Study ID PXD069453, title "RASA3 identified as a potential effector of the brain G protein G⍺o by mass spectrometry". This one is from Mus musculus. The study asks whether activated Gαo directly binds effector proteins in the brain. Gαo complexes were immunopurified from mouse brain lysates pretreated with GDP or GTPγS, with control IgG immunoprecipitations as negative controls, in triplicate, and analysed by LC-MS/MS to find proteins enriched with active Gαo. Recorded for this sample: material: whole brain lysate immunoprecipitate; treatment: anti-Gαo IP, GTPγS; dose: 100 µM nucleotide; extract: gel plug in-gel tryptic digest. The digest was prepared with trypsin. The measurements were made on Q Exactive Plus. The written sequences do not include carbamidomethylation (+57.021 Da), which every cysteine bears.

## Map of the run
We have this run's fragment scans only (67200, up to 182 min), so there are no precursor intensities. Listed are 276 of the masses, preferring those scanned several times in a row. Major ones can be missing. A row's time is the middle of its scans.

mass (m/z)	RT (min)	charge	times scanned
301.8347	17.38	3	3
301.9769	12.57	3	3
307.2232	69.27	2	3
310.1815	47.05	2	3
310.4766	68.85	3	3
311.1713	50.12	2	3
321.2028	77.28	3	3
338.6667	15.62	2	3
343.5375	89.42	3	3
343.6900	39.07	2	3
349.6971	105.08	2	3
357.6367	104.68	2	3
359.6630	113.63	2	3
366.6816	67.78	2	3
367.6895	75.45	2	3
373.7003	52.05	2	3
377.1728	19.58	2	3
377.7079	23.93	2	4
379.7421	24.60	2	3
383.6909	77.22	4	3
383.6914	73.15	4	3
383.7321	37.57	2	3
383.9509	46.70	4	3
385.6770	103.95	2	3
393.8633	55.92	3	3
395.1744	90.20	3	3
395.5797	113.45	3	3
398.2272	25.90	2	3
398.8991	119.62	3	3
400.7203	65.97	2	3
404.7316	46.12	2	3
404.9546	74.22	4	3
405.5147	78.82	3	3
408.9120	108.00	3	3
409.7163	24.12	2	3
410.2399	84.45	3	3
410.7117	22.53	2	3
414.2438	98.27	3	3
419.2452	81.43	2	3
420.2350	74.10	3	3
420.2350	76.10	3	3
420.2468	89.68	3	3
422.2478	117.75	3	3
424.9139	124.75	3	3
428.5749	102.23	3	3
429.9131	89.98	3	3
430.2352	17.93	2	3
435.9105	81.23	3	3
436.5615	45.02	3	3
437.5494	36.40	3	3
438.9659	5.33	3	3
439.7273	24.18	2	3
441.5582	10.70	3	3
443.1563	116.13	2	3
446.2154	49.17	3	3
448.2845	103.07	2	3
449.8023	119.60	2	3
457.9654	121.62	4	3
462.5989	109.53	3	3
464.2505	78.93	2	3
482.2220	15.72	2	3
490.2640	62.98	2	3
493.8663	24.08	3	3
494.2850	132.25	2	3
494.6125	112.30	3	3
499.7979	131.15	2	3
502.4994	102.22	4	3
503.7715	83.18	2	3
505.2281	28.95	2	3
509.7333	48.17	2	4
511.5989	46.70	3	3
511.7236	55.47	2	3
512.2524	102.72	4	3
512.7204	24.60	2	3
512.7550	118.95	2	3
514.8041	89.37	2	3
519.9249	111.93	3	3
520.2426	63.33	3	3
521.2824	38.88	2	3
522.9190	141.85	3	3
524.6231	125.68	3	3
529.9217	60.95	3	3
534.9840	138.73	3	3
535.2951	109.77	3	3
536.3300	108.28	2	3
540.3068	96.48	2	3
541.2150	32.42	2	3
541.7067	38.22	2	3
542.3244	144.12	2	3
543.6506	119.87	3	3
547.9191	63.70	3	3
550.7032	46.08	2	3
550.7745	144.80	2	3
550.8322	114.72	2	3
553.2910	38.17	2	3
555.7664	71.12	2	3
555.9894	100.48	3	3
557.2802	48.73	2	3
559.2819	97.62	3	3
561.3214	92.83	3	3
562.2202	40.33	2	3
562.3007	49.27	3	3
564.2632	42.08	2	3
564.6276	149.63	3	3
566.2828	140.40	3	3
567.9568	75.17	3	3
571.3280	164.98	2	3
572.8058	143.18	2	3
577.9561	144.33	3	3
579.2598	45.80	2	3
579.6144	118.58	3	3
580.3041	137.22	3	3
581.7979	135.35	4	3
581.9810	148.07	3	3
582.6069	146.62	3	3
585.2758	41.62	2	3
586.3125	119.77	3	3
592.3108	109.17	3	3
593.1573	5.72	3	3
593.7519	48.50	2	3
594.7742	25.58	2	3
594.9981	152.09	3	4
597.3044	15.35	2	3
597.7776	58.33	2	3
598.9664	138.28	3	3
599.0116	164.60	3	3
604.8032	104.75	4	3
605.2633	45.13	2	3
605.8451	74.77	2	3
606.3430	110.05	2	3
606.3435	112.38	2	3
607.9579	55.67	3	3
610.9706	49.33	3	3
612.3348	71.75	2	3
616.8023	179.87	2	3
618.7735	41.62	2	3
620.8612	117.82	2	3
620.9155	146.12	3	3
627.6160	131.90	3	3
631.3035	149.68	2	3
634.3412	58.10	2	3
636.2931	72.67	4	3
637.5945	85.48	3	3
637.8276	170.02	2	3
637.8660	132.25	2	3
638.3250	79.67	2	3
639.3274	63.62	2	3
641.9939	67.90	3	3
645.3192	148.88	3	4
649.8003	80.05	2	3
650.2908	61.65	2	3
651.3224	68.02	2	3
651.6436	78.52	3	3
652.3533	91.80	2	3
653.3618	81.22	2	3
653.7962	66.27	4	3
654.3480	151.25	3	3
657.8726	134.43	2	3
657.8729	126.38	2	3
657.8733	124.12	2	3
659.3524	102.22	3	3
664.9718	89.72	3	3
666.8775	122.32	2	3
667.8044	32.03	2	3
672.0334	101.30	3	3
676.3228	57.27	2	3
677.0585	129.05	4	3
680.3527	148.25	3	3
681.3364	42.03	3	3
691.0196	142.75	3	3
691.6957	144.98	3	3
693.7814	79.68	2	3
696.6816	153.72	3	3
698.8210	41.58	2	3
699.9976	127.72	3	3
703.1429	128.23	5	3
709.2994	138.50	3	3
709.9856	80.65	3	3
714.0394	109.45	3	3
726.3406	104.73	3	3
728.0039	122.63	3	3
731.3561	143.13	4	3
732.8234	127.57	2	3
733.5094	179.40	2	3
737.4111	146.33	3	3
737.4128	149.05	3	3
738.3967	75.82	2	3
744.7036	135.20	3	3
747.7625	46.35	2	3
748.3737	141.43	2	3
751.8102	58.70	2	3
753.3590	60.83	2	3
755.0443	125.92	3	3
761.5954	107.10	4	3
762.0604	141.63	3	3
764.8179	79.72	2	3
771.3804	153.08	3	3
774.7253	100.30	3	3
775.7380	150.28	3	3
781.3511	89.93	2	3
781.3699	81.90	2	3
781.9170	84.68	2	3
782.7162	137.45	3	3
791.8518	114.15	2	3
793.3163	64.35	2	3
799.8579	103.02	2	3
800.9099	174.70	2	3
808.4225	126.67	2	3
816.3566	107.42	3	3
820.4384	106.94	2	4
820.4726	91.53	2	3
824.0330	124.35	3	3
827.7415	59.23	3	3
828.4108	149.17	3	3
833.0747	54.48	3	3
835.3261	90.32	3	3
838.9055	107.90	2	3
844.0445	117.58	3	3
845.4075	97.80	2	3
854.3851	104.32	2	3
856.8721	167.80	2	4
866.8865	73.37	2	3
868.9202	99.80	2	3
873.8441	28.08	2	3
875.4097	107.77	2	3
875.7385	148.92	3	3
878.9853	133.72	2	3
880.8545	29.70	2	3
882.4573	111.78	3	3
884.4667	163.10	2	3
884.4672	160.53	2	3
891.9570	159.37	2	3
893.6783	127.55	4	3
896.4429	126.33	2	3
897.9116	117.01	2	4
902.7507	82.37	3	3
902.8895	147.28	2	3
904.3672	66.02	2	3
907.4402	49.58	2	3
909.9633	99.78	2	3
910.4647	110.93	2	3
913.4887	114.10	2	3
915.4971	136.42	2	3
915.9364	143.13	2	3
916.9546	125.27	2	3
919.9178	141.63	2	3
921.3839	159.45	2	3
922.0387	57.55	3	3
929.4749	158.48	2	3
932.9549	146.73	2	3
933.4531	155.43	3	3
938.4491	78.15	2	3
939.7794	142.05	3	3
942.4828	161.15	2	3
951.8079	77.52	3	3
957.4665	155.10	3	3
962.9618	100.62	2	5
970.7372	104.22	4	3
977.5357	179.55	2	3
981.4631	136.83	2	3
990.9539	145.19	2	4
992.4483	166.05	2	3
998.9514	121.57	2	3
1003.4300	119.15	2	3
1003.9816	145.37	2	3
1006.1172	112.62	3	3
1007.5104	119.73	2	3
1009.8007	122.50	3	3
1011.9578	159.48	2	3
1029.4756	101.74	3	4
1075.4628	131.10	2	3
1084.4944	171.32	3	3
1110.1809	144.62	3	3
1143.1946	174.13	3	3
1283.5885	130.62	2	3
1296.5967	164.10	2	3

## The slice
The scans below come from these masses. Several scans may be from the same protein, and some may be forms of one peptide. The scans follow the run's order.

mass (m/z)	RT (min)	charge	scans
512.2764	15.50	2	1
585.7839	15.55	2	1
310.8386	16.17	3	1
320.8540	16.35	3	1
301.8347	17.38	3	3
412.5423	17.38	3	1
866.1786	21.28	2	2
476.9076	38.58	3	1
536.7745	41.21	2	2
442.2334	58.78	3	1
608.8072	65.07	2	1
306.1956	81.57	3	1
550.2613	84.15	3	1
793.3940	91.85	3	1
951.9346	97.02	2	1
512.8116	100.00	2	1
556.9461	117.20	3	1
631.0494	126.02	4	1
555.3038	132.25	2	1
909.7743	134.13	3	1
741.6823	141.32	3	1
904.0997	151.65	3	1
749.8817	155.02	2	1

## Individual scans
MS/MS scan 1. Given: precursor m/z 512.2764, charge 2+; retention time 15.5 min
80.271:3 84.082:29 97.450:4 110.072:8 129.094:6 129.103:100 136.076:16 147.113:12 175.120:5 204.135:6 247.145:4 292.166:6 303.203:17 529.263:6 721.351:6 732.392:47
Likeliest peptide: YKGKEDVGK - 0.98
Explained peaks: 129.103 is y1-H2O; 732.392 is y7; 84.082 is imm. K-NH3; 303.203 is y3; 136.076 is imm. Y; 147.113 is y1; 292.166 is b2; 529.263 is y5-H2O; 204.135 is y2; 721.351 is b6

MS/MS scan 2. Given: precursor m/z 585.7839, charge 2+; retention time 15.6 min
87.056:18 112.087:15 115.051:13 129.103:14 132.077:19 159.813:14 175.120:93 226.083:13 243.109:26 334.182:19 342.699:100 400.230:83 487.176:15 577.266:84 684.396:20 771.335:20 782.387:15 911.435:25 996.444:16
Likeliest peptide: NQEDQRPQR - 0.99
Explained peaks: 342.699 is y5++; 175.120 is y1; 577.266 is parent-NH3++; 400.230 is y3; 243.109 is b2; 911.435 is y7-NH3; 771.335 is b6; 684.396 is y5; 334.182 is y5-NH3++; 87.056 is a1; 996.444 is b8; 487.176 is b4; 782.387 is y6-NH3; 112.087 is imm. R-NH3; 226.083 is b2-NH3

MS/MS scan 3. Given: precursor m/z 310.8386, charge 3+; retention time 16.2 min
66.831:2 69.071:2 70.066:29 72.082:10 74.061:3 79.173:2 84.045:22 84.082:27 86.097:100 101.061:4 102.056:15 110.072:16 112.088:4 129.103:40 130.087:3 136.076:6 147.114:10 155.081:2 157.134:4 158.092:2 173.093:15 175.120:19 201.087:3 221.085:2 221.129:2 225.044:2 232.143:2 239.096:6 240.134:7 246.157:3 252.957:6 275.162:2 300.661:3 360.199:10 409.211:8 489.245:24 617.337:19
Likeliest peptide: LAEKENAR - 0.99
Explained peaks: 86.097 is imm. L/I; 84.082 is imm. K-NH3; 489.245 is y4; 84.045 is imm. E-H2O; 617.337 is y5; 175.120 is y1; 173.093 is internal AE-CO; 102.056 is imm. E; 360.199 is y3; 409.211 is y7++; 112.088 is imm. R-NH3; 157.134 is a2; 300.661 is y5-NH3++; 201.087 is internal AE; 246.157 is y2; 158.092 is y1-NH3

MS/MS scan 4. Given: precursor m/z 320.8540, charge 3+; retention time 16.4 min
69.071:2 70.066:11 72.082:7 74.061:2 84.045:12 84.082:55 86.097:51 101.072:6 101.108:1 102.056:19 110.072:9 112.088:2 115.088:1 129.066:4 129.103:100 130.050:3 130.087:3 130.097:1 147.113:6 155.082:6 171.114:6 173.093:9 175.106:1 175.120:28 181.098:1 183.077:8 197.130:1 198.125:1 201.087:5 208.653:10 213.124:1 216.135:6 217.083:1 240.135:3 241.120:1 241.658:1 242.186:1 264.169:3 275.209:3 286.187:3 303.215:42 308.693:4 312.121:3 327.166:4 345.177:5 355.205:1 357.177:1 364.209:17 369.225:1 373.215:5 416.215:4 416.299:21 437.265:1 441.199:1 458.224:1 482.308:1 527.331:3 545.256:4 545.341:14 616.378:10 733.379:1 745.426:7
Likeliest peptide: SKEAEIKR - 0.99
Explained peaks: 84.082 is imm. K-NH3; 86.097 is imm. L/I; 303.215 is y2; 175.120 is y1; 416.299 is y3; 102.056 is imm. E; 364.209 is y6-H2O++; 545.341 is y4; 84.045 is imm. E-H2O; 208.653 is y3++; 616.378 is y5; 173.093 is b3++; 183.077 is internal EA-H2O; 745.426 is y6; 216.135 is b2; 201.087 is internal EA; 373.215 is y6++; 345.177 is b3; 545.256 is b5; 327.166 is b3-H2O; 308.693 is y5++; 416.215 is b4; 527.331 is y4-H2O; 286.187 is y2-NH3; 264.169 is y4-H2O++; 112.088 is imm. R-NH3; 437.265 is y7++; 458.224 is internal KEAE; 242.186 is internal IK; 101.108 is imm. K; 198.125 is b2-H2O

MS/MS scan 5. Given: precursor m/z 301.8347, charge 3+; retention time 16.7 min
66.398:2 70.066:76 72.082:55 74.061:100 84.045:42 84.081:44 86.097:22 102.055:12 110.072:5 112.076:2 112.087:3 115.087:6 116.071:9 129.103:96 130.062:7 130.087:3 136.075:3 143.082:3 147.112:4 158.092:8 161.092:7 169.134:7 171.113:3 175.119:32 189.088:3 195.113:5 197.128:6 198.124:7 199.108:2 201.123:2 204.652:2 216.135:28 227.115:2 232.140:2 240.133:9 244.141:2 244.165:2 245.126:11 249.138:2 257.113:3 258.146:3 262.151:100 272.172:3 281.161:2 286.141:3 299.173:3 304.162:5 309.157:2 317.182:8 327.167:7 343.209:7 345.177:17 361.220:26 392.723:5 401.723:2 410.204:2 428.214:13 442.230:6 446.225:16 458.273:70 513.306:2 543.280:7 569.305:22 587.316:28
Likeliest peptide: TSKEPVSR - 0.99
Explained peaks: 74.061 is a1; 262.151 is y2; 70.066 is imm. P; 458.273 is y4; 72.082 is imm. V; 84.081 is imm. K-NH3; 84.045 is imm. E-H2O; 175.119 is y1; 587.316 is y5; 216.135 is internal SK; 361.220 is y3; 569.305 is y5-H2O; 345.177 is internal SKE; 446.225 is b4; 428.214 is b4-H2O; 102.055 is imm. E; 245.126 is y2-NH3; 240.133 is internal KE-H2O; 317.182 is b3; 158.092 is y1-NH3; 161.092 is a2; 327.167 is internal SKE-H2O; 343.209 is y3-H2O; 543.280 is b5; 169.134 is internal PV-CO; 198.124 is internal SK-H2O; 197.128 is internal PV; 442.230 is internal SKEP; 392.723 is y7-H2O++; 258.146 is internal KE; 112.087 is imm. R-NH3; 189.088 is b2; 299.173 is b3-H2O; 401.723 is y7++; 244.141 is y2-H2O

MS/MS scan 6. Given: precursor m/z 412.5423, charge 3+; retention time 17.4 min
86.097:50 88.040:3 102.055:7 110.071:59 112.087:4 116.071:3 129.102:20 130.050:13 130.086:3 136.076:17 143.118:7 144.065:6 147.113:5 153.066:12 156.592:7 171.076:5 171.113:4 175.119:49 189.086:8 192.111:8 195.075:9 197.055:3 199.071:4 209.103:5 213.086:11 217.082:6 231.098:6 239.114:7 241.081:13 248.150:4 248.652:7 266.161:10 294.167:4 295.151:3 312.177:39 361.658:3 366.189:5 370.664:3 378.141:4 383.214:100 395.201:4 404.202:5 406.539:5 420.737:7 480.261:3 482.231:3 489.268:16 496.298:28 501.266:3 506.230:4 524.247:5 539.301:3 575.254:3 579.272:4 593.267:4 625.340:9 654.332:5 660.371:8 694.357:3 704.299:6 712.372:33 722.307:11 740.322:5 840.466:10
Likeliest peptide: AYEM[Oxidation]TKLAHR - 0.75; or none of these - 0.25
Explained peaks: 383.214 is y3; 110.071 is imm. H; 86.097 is imm. L/I; 175.119 is y1; 312.177 is y2; 496.298 is y4; 136.076 is imm. Y; 192.111 is y3++; 102.055 is imm. E; 156.592 is y2++; 248.652 is y4++; 740.322 is b6; 209.103 is internal AH; 366.189 is y3-NH3; 406.539 is parent-H2O+++; 294.167 is y2-H2O; 506.230 is internal EM[Oxidation]TK; 112.087 is imm. R-NH3; 361.658 is b6-H2O++; 501.266 is y8++; 370.664 is b6++; 295.151 is y2-NH3

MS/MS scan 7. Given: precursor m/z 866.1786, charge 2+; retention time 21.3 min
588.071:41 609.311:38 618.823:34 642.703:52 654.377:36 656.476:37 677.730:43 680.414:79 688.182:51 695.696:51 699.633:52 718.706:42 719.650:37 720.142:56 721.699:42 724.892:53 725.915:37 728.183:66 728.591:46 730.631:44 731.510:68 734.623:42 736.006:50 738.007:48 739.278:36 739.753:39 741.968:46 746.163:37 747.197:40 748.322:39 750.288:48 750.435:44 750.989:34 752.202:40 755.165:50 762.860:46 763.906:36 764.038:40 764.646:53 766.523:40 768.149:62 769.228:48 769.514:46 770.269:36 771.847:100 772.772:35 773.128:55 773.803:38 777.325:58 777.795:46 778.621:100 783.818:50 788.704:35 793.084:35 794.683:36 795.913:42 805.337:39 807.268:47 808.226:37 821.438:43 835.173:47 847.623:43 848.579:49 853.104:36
Likeliest peptide: unidentified

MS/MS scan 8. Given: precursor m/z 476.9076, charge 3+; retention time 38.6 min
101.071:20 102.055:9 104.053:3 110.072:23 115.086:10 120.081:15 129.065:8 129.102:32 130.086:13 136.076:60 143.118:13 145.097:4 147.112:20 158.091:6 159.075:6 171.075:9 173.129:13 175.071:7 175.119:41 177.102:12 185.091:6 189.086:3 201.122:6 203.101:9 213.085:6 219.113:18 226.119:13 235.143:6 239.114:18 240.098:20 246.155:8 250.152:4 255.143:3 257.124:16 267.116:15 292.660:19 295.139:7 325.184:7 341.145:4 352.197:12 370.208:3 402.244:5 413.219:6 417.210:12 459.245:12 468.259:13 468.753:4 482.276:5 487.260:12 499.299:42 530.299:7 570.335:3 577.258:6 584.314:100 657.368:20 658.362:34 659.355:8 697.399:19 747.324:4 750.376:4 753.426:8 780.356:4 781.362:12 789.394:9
Likeliest peptide: ETQSTPQSAPQVR - 0.90
Explained peaks: 499.299 is y4; 175.119 is y1; 101.071 is imm. Q; 657.368 is y6; 102.055 is a1; 203.101 is a2; 158.091 is y1-NH3; 213.085 is b2-H2O; 402.244 is y3; 482.276 is y4-NH3; 341.145 is b3-H2O; 250.152 is y4++; 570.335 is y5

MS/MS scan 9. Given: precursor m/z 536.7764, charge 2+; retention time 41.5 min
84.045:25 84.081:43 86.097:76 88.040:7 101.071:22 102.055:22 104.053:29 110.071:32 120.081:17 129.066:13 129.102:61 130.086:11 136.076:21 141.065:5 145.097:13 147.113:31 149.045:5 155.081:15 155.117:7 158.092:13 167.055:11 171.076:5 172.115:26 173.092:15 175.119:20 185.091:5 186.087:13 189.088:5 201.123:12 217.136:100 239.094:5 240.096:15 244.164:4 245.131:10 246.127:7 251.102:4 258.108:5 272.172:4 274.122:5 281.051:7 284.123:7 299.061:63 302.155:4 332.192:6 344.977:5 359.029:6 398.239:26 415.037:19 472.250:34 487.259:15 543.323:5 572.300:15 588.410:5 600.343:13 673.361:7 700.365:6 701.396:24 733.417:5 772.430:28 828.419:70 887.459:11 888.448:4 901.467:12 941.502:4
Likeliest peptide: MIGAQSSPGPK - 0.99
Explained peaks: 217.136 is a2; 86.097 is imm. L/I; 828.419 is y9; 129.102 is y1-H2O; 84.081 is imm. K-NH3; 147.113 is y1; 104.053 is imm. M; 398.239 is y4; 84.045 is imm. Q-NH3; 101.071 is imm. Q; 572.300 is y6; 130.086 is y1-NH3; 245.131 is b2; 700.365 is y7; 302.155 is b3; 244.164 is y2; 941.502 is y10

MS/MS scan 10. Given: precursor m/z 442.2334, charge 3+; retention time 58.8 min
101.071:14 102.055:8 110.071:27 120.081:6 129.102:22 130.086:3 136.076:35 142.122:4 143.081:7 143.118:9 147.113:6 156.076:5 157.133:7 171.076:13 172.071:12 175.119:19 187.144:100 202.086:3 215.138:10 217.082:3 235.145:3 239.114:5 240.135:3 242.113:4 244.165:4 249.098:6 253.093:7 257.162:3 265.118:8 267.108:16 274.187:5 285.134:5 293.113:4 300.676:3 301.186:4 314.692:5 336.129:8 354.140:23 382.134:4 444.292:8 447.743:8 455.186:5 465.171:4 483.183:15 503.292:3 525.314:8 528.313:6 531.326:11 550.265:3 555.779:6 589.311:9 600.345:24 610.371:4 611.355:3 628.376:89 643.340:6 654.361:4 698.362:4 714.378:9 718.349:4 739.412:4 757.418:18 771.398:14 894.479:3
Likeliest peptide: TLTDHEPSGIVR - 0.99
Explained peaks: 187.144 is a2; 628.376 is y6; 110.071 is imm. H; 354.140 is internal TDH; 175.119 is y1; 757.418 is y7; 267.108 is internal HE; 483.183 is internal TDHE; 531.326 is y5; 215.138 is b2; 336.129 is internal TDH-H2O; 102.055 is imm. E; 447.743 is y8++; 444.292 is y4; 253.093 is internal DH; 555.779 is y10++; 249.098 is internal HE-H2O; 239.114 is internal HE-CO; 274.187 is y2; 314.692 is y6++; 242.113 is internal PSG; 610.371 is y6-H2O; 382.134 is internal DHE; 739.412 is y7-H2O; 257.162 is y2-NH3; 611.355 is y6-NH3; 550.265 is b5-H2O; 217.082 is internal TD; 894.479 is y8

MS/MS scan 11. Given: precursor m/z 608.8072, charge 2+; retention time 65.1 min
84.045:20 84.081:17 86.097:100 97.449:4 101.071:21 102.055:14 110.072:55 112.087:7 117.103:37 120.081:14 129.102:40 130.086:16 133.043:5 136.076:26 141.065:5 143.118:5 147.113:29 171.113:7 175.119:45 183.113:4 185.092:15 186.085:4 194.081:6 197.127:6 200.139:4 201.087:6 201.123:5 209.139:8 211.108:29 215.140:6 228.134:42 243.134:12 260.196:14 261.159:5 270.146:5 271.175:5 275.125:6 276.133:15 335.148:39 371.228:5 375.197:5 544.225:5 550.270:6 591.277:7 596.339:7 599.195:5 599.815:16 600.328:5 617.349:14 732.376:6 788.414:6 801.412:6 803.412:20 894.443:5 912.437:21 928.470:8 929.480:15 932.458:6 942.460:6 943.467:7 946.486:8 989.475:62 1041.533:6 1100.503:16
Likeliest peptide: VQGEADDLEIK - 0.99
Explained peaks: 86.097 is imm. L/I; 989.475 is y9; 228.134 is b2; 129.102 is y1-H2O; 147.113 is y1; 211.108 is b2-NH3; 101.071 is imm. Q; 803.412 is y7; 84.045 is imm. E-H2O; 84.081 is imm. K-NH3; 130.086 is y1-NH3; 1100.503 is y10-NH3; 102.055 is imm. E; 260.196 is y2; 617.349 is y5; 932.458 is y8; 732.376 is y6; 550.270 is y10-H2O++; 371.228 is y3-H2O; 600.328 is y5-NH3; 200.139 is a2

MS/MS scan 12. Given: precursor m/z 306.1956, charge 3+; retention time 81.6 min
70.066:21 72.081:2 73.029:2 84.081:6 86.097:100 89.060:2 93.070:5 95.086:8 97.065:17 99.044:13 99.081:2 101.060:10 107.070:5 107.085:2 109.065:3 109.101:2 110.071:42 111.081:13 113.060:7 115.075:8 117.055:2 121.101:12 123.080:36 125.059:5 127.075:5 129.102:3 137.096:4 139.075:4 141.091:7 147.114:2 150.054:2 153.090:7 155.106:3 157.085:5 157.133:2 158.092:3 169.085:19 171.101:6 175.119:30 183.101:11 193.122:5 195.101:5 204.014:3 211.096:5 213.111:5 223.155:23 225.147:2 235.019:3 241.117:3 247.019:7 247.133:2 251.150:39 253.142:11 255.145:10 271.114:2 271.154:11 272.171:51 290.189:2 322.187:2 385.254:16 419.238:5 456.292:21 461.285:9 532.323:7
Likeliest peptide: HIPLALPR - 0.99
Explained peaks: 86.097 is imm. L/I; 272.171 is y2; 110.071 is imm. H; 251.150 is b2; 175.119 is y1; 223.155 is a2; 456.292 is y4; 70.066 is imm. P; 385.254 is y3; 255.145 is y2-NH3; 461.285 is b4; 532.323 is b5; 158.092 is y1-NH3

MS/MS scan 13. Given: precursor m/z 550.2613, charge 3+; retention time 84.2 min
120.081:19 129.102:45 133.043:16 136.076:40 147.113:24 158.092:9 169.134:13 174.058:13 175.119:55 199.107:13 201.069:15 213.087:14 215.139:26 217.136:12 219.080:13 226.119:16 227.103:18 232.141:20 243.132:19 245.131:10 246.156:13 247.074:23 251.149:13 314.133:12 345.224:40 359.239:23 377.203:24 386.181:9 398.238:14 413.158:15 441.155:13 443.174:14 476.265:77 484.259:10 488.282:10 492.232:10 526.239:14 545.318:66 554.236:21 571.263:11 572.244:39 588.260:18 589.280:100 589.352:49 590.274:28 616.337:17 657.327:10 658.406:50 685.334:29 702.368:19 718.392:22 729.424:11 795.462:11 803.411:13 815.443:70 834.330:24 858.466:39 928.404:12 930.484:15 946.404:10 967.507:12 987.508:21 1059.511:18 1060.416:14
Likeliest peptide: MDTNKEDPELMLGR - 0.99
Explained peaks: 476.265 is y4; 815.443 is y7; 175.119 is y1; 589.352 is y5; 345.224 is y3; 572.244 is b5-H2O; 834.330 is b7; 247.074 is b2; 718.392 is y6; 232.141 is y2; 1059.511 is y9; 1060.416 is b9; 219.080 is a2; 158.092 is y1-NH3

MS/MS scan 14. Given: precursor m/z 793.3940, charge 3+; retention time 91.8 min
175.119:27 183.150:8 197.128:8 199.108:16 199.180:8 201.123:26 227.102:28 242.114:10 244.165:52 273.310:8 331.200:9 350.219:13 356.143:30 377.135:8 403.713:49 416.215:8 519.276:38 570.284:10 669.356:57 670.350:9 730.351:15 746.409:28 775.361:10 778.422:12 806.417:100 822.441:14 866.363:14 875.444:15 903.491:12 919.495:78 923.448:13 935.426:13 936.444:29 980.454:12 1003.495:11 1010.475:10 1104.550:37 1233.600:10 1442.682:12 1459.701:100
Likeliest peptide: PGSSQLVHIPEETQENISTSPK - 0.90
Explained peaks: 1459.701 is y13; 806.417 is b8; 919.495 is b9; 669.356 is b7; 244.165 is y2; 403.713 is b8++; 519.276 is y5; 1104.550 is y10; 356.143 is internal PEE; 227.102 is internal PE; 746.409 is y7; 201.123 is internal IS; 199.108 is internal PE-CO; 730.351 is y13++; 875.444 is y8; 350.219 is internal LVH; 1442.682 is y13-NH3; 778.422 is a8; 1003.495 is y9; 242.114 is b3; 1233.600 is y11; 570.284 is b6; 331.200 is y3; 416.215 is internal SSQL

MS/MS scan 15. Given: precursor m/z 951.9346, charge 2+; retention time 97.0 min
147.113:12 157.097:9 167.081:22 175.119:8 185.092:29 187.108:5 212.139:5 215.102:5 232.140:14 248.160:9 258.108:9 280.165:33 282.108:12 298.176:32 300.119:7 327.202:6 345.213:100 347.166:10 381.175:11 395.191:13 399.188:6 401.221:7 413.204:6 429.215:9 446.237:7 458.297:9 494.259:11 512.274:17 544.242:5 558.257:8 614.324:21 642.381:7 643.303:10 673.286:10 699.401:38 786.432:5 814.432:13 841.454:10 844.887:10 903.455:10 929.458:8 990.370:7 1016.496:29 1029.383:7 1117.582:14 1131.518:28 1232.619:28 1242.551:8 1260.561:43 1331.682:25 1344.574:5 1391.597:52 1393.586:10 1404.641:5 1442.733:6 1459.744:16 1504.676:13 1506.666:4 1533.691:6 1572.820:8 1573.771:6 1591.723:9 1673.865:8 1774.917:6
Likeliest peptide: VDPSLMEDSDDGPSLPTK - 0.99
Explained peaks: 345.213 is y3; 1391.597 is y13; 1260.561 is y12; 699.401 is y7; 280.165 is internal PSL-H2O; 298.176 is internal PSL; 185.092 is internal PS; 1016.496 is y10; 1131.518 is y11; 167.081 is internal PS-H2O; 512.274 is b5; 1504.676 is y14; 814.432 is y8; 282.108 is internal DPS-H2O; 147.113 is y1; 381.175 is b4-H2O; 494.259 is b5-H2O; 844.887 is y16++; 673.286 is internal PSLMED; 157.097 is internal PS-CO; 429.215 is internal PSLM; 248.160 is y2; 458.297 is y4; 1591.723 is y15; 1242.551 is y12-H2O; 558.257 is internal PSLME; 929.458 is y9; 642.381 is y6; 300.119 is internal DPS; 327.202 is y3-H2O; 413.204 is internal DPSL; 399.188 is b4; 215.102 is b2; 187.108 is a2

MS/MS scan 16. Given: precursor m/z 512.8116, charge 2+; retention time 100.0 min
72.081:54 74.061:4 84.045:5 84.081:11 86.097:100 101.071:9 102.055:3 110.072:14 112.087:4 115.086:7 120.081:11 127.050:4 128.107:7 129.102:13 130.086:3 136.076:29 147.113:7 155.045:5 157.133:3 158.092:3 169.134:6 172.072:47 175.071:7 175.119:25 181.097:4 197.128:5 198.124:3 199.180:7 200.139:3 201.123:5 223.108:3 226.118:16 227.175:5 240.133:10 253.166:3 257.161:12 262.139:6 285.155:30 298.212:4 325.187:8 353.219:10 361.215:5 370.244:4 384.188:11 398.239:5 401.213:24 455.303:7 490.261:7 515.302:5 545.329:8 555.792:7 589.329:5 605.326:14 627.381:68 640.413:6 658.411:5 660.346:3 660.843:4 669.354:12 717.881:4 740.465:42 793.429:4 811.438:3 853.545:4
Likeliest peptide: GNIILIPER - 0.99
Explained peaks: 86.097 is imm. L/I; 627.381 is y5; 172.072 is b2; 740.465 is y6; 285.155 is b3; 175.119 is y1; 401.213 is y3; 257.161 is a3; 384.188 is y3-NH3; 199.180 is internal II-CO; 84.045 is imm. E-H2O; 155.045 is b2-NH3; 227.175 is internal II; 398.239 is b4; 112.087 is imm. R-NH3; 853.545 is y7; 370.244 is a4; 158.092 is y1-NH3; 102.055 is imm. E

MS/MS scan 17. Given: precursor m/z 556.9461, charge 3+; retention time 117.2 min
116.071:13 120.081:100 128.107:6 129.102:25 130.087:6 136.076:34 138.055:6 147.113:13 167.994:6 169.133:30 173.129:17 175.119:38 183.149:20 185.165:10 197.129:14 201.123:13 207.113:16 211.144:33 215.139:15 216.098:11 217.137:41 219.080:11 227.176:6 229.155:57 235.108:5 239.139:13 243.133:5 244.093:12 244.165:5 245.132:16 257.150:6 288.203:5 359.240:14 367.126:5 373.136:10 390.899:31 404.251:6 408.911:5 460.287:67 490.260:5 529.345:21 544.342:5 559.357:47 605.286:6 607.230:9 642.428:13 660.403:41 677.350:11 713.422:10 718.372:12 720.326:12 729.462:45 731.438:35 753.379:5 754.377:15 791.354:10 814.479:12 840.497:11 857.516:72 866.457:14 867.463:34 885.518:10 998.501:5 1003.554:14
Likeliest peptide: FSNEEIAM[Oxidation]ATVTALR - 0.99
Explained peaks: 120.081 is imm. F; 460.287 is y4; 559.357 is y5; 660.403 is y6; 175.119 is y1; 731.438 is y7; 207.113 is a2; 359.240 is y3; 720.326 is b6; 814.479 is y8-CH4SO; 713.422 is y7-H2O; 885.518 is y9-CH4SO; 373.136 is internal NEE; 791.354 is b7; 607.230 is b5; 235.108 is b2; 288.203 is y2

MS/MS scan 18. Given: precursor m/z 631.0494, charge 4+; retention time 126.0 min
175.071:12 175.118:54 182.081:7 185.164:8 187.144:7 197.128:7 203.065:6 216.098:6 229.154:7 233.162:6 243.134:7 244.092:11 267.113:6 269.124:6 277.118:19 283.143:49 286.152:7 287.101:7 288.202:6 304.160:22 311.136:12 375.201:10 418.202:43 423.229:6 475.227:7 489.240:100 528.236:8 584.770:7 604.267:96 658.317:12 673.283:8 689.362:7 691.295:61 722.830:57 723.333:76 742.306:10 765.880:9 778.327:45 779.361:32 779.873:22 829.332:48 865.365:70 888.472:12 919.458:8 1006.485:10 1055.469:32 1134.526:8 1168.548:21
Likeliest peptide: FYDQLNHHIFELVSSSDANER - 0.99
Explained peaks: 489.240 is y4; 604.267 is y5; 723.333 is b11++ isotope; 865.365 is y8; 691.295 is y6; 722.830 is b11++; 175.118 is y1; 283.143 is a2; 778.327 is y7; 418.202 is y3; 1055.469 is b8; 304.160 is y2; 1168.548 is b9; 277.118 is internal FE; 175.071 is internal SS; 658.317 is b10++; 311.136 is b2; 244.092 is internal DQ; 673.283 is y6-H2O; 528.236 is b8++; 584.770 is b9++; 243.134 is internal EL; 286.152 is y2-H2O; 216.098 is internal DQ-CO; 203.065 is internal SD

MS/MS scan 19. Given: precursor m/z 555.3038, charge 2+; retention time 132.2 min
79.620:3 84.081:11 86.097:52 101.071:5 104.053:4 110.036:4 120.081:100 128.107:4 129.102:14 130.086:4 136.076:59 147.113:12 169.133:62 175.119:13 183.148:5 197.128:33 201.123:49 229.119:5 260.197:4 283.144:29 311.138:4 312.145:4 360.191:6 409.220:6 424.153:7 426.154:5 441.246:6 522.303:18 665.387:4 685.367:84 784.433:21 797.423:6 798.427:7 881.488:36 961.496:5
Likeliest peptide: DIPVYLFSR - 0.99
Explained peaks: 120.081 is imm. F; 685.367 is y5; 169.133 is internal PV-CO; 136.076 is imm. Y; 86.097 is imm. L/I; 201.123 is a2; 881.488 is y7; 197.128 is internal PV; 784.433 is y6; 522.303 is y4; 175.119 is y1; 360.191 is internal PVY; 409.220 is y3; 441.246 is y7++; 229.119 is b2

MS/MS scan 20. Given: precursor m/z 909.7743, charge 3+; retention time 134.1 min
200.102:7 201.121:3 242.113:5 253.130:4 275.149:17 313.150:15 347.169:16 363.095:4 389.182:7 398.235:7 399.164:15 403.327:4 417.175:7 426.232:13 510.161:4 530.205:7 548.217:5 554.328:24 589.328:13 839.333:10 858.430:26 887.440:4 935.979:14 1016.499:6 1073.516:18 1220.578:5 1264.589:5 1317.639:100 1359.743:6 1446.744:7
Likeliest peptide: QAFSMYEPGSALKPFGGTPGDELATR - 0.90
Explained peaks: 1317.639 is y13; 858.430 is y8; 554.328 is internal PGSALK; 1073.516 is y11; 347.169 is b3; 313.150 is internal PGSA; 935.979 is y19++; 589.328 is y5; 426.232 is internal PGSAL; 839.333 is b7-H2O; 200.102 is b2; 417.175 is b4-NH3; 1016.499 is y10; 1220.578 is y12; 1264.589 is y24++; 548.217 is b5-NH3; 242.113 is internal PGS

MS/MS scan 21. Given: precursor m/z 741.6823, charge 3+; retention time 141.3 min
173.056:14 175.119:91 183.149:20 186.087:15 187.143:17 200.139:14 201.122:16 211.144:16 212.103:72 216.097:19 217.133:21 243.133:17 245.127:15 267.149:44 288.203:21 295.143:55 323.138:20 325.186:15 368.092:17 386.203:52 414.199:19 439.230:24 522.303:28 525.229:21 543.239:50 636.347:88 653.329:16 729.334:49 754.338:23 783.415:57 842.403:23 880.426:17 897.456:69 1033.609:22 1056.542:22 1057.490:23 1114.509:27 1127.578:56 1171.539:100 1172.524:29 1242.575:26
Likeliest peptide: N[Deamidated]GAGLEPNINAGGCNFNSFLR - 0.95
Explained peaks: 1171.539 is y10; 175.119 is y1; 636.347 is y5; 212.103 is internal PN; 897.456 is y7; 783.415 is y6; 386.203 is a5; 543.239 is b6; 522.303 is y4; 1114.509 is y9; 1242.575 is y11; 439.230 is internal PNIN; 1057.490 is y8; 754.338 is b8; 288.203 is y2; 525.229 is b6-H2O; 414.199 is b5; 216.097 is a3; 243.133 is internal LE; 880.426 is y7-NH3; 325.186 is internal PNI; 186.087 is internal NA; 173.056 is b2

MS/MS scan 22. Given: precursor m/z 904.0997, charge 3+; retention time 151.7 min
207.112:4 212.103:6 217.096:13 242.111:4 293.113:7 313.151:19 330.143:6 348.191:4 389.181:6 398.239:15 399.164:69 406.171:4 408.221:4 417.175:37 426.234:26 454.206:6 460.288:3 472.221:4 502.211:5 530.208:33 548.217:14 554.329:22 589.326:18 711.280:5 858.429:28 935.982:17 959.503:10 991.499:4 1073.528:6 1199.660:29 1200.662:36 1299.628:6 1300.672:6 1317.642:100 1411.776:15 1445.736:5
Relative to scan 20, this peptide measures about 17.02 Da lighter. The peaks in common include scan 20's y5, y8, y11, y13 and y19++. Moved by the same mass: scan 20's b3 to 330.143.
Likeliest peptide: [Gln->pyro-Glu]-QAFSMYEPGSALKPFGGTPGDELATR - 0.90
Explained peaks: 1317.642 is y13; 399.164 is b4-H2O; 417.175 is b4; 530.208 is b5-H2O; 858.429 is y8; 426.234 is internal PGSAL; 554.329 is internal PGSALK; 313.151 is internal PGSA; 589.326 is y5; 935.982 is y19++; 548.217 is b5; 293.113 is internal YE; 1073.528 is y11; 1299.628 is y13-H2O; 389.181 is a4; 330.143 is b3; 711.280 is b6; 1445.736 is y14; 242.111 is internal PGS; 991.499 is y20-H2O++; 460.288 is y4

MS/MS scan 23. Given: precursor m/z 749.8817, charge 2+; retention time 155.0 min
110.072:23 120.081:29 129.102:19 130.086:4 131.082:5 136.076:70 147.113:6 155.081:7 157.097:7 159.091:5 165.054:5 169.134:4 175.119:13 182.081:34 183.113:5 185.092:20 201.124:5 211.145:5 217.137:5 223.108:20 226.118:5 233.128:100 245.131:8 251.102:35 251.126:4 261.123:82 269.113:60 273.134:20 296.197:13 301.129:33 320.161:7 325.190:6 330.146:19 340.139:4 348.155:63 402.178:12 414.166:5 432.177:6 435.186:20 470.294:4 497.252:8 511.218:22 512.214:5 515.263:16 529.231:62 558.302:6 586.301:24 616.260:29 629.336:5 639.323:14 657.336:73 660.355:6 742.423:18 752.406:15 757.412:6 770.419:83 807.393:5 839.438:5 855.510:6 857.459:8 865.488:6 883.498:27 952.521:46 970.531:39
Likeliest peptide: HYTIAALLSPYSY - 0.99
Explained peaks: 233.128 is internal PY-CO; 770.419 is b7; 261.123 is internal PY; 657.336 is b6; 136.076 is imm. Y; 348.155 is internal SPY; 529.231 is y4; 269.113 is y2; 952.521 is b9-H2O; 970.531 is b9; 251.102 is y2-H2O; 182.081 is y1; 301.129 is b2; 616.260 is y5; 883.498 is b8; 586.301 is b5; 110.072 is imm. H; 511.218 is y4-H2O; 273.134 is a2; 185.092 is internal SP; 435.186 is internal SPYS; 330.146 is internal SPY-H2O; 742.423 is a7; 515.263 is b4; 752.406 is b7-H2O; 639.323 is b6-H2O; 402.178 is b3; 497.252 is b4-H2O; 157.097 is internal SP-CO; 865.488 is b8-H2O; 558.302 is a5; 432.177 is y3; 855.510 is a8; 201.124 is internal LS; 414.166 is y3-H2O; 183.113 is internal LS-H2O

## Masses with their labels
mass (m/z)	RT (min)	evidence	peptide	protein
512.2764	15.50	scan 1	YKGKEDVGK	Rer1
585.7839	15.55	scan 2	NQEDQRPQR	Rgs20
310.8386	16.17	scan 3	LAEKENAR	Pgm2l1
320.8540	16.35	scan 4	SKEAEIKR	Ap2a1 (or a close relative)
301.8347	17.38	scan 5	TSKEPVSR	Ap2a1
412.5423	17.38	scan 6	AYEM[Oxidation]TKLAHR (uncertain)	Dpp6, if the peptide is right
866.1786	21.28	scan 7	unknown	-
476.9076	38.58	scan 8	ETQSTPQSAPQVR	Rasal2
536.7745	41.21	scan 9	MIGAQSSPGPK	Trio
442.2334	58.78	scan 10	TLTDHEPSGIVR	Plppr4
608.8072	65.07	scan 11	VQGEADDLEIK	Akap5
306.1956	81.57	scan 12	HIPLALPR	Rasal2
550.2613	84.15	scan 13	MDTNKEDPELMLGR	Mtor
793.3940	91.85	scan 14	PGSSQLVHIPEETQENISTSPK	Plppr4
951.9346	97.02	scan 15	VDPSLMEDSDDGPSLPTK	Rer1
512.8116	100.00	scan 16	GNIILIPER	Plppr4
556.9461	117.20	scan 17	FSNEEIAM[Oxidation]ATVTALR	Aldoa
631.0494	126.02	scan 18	FYDQLNHHIFELVSSSDANER	Mtor
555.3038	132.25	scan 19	DIPVYLFSR	Pgm2l1
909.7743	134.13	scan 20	QAFSMYEPGSALKPFGGTPGDELATR	Git1
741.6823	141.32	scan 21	N[Deamidated]GAGLEPNINAGGCNFNSFLR	Plppr4
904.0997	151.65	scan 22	[Gln->pyro-Glu]-QAFSMYEPGSALKPFGGTPGDELATR	Git1
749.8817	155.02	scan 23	HYTIAALLSPYSY	TTR of Bos taurus, a contaminant

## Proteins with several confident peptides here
- Scans 1 and 15: 2 peptides of Protein RER1 (Rer1, Q9CQU3). These scans cover residues 87-104 and 184-192 of its 196 residues.
- Scans 3 and 19: 2 peptides of Glucose 1,6-bisphosphate synthase (Pgm2l1, Q8CAA7). These scans cover residues 142-150 and 319-326 of its 621 residues.
- Scans 4 and 5: 2 peptides of AP-2 complex subunit alpha-1 (Ap2a1, P17426). These scans cover residues 25-32 and 960-967 of its 977 residues. 1 of the peptides could also come from a close relative.
- Scans 8 and 12: 2 peptides of RAS protein activator like 2 (Rasal2, E9PW37). These scans cover residues 898-910 and 1001-1008 of its 1286 residues.
- Scans 10, 14, 16 and 21: 4 peptides of Phospholipid phosphatase-related protein type 4 (Plppr4, Q7TME0). These scans cover residues 154-174, 530-551, 613-624 and 735-743 of its 766 residues.
- Scans 13 and 18: 2 peptides of Serine/threonine-protein kinase mTOR (Mtor, Q9JLN9). These scans cover residues 63-83 and 1467-1480 of its 2549 residues.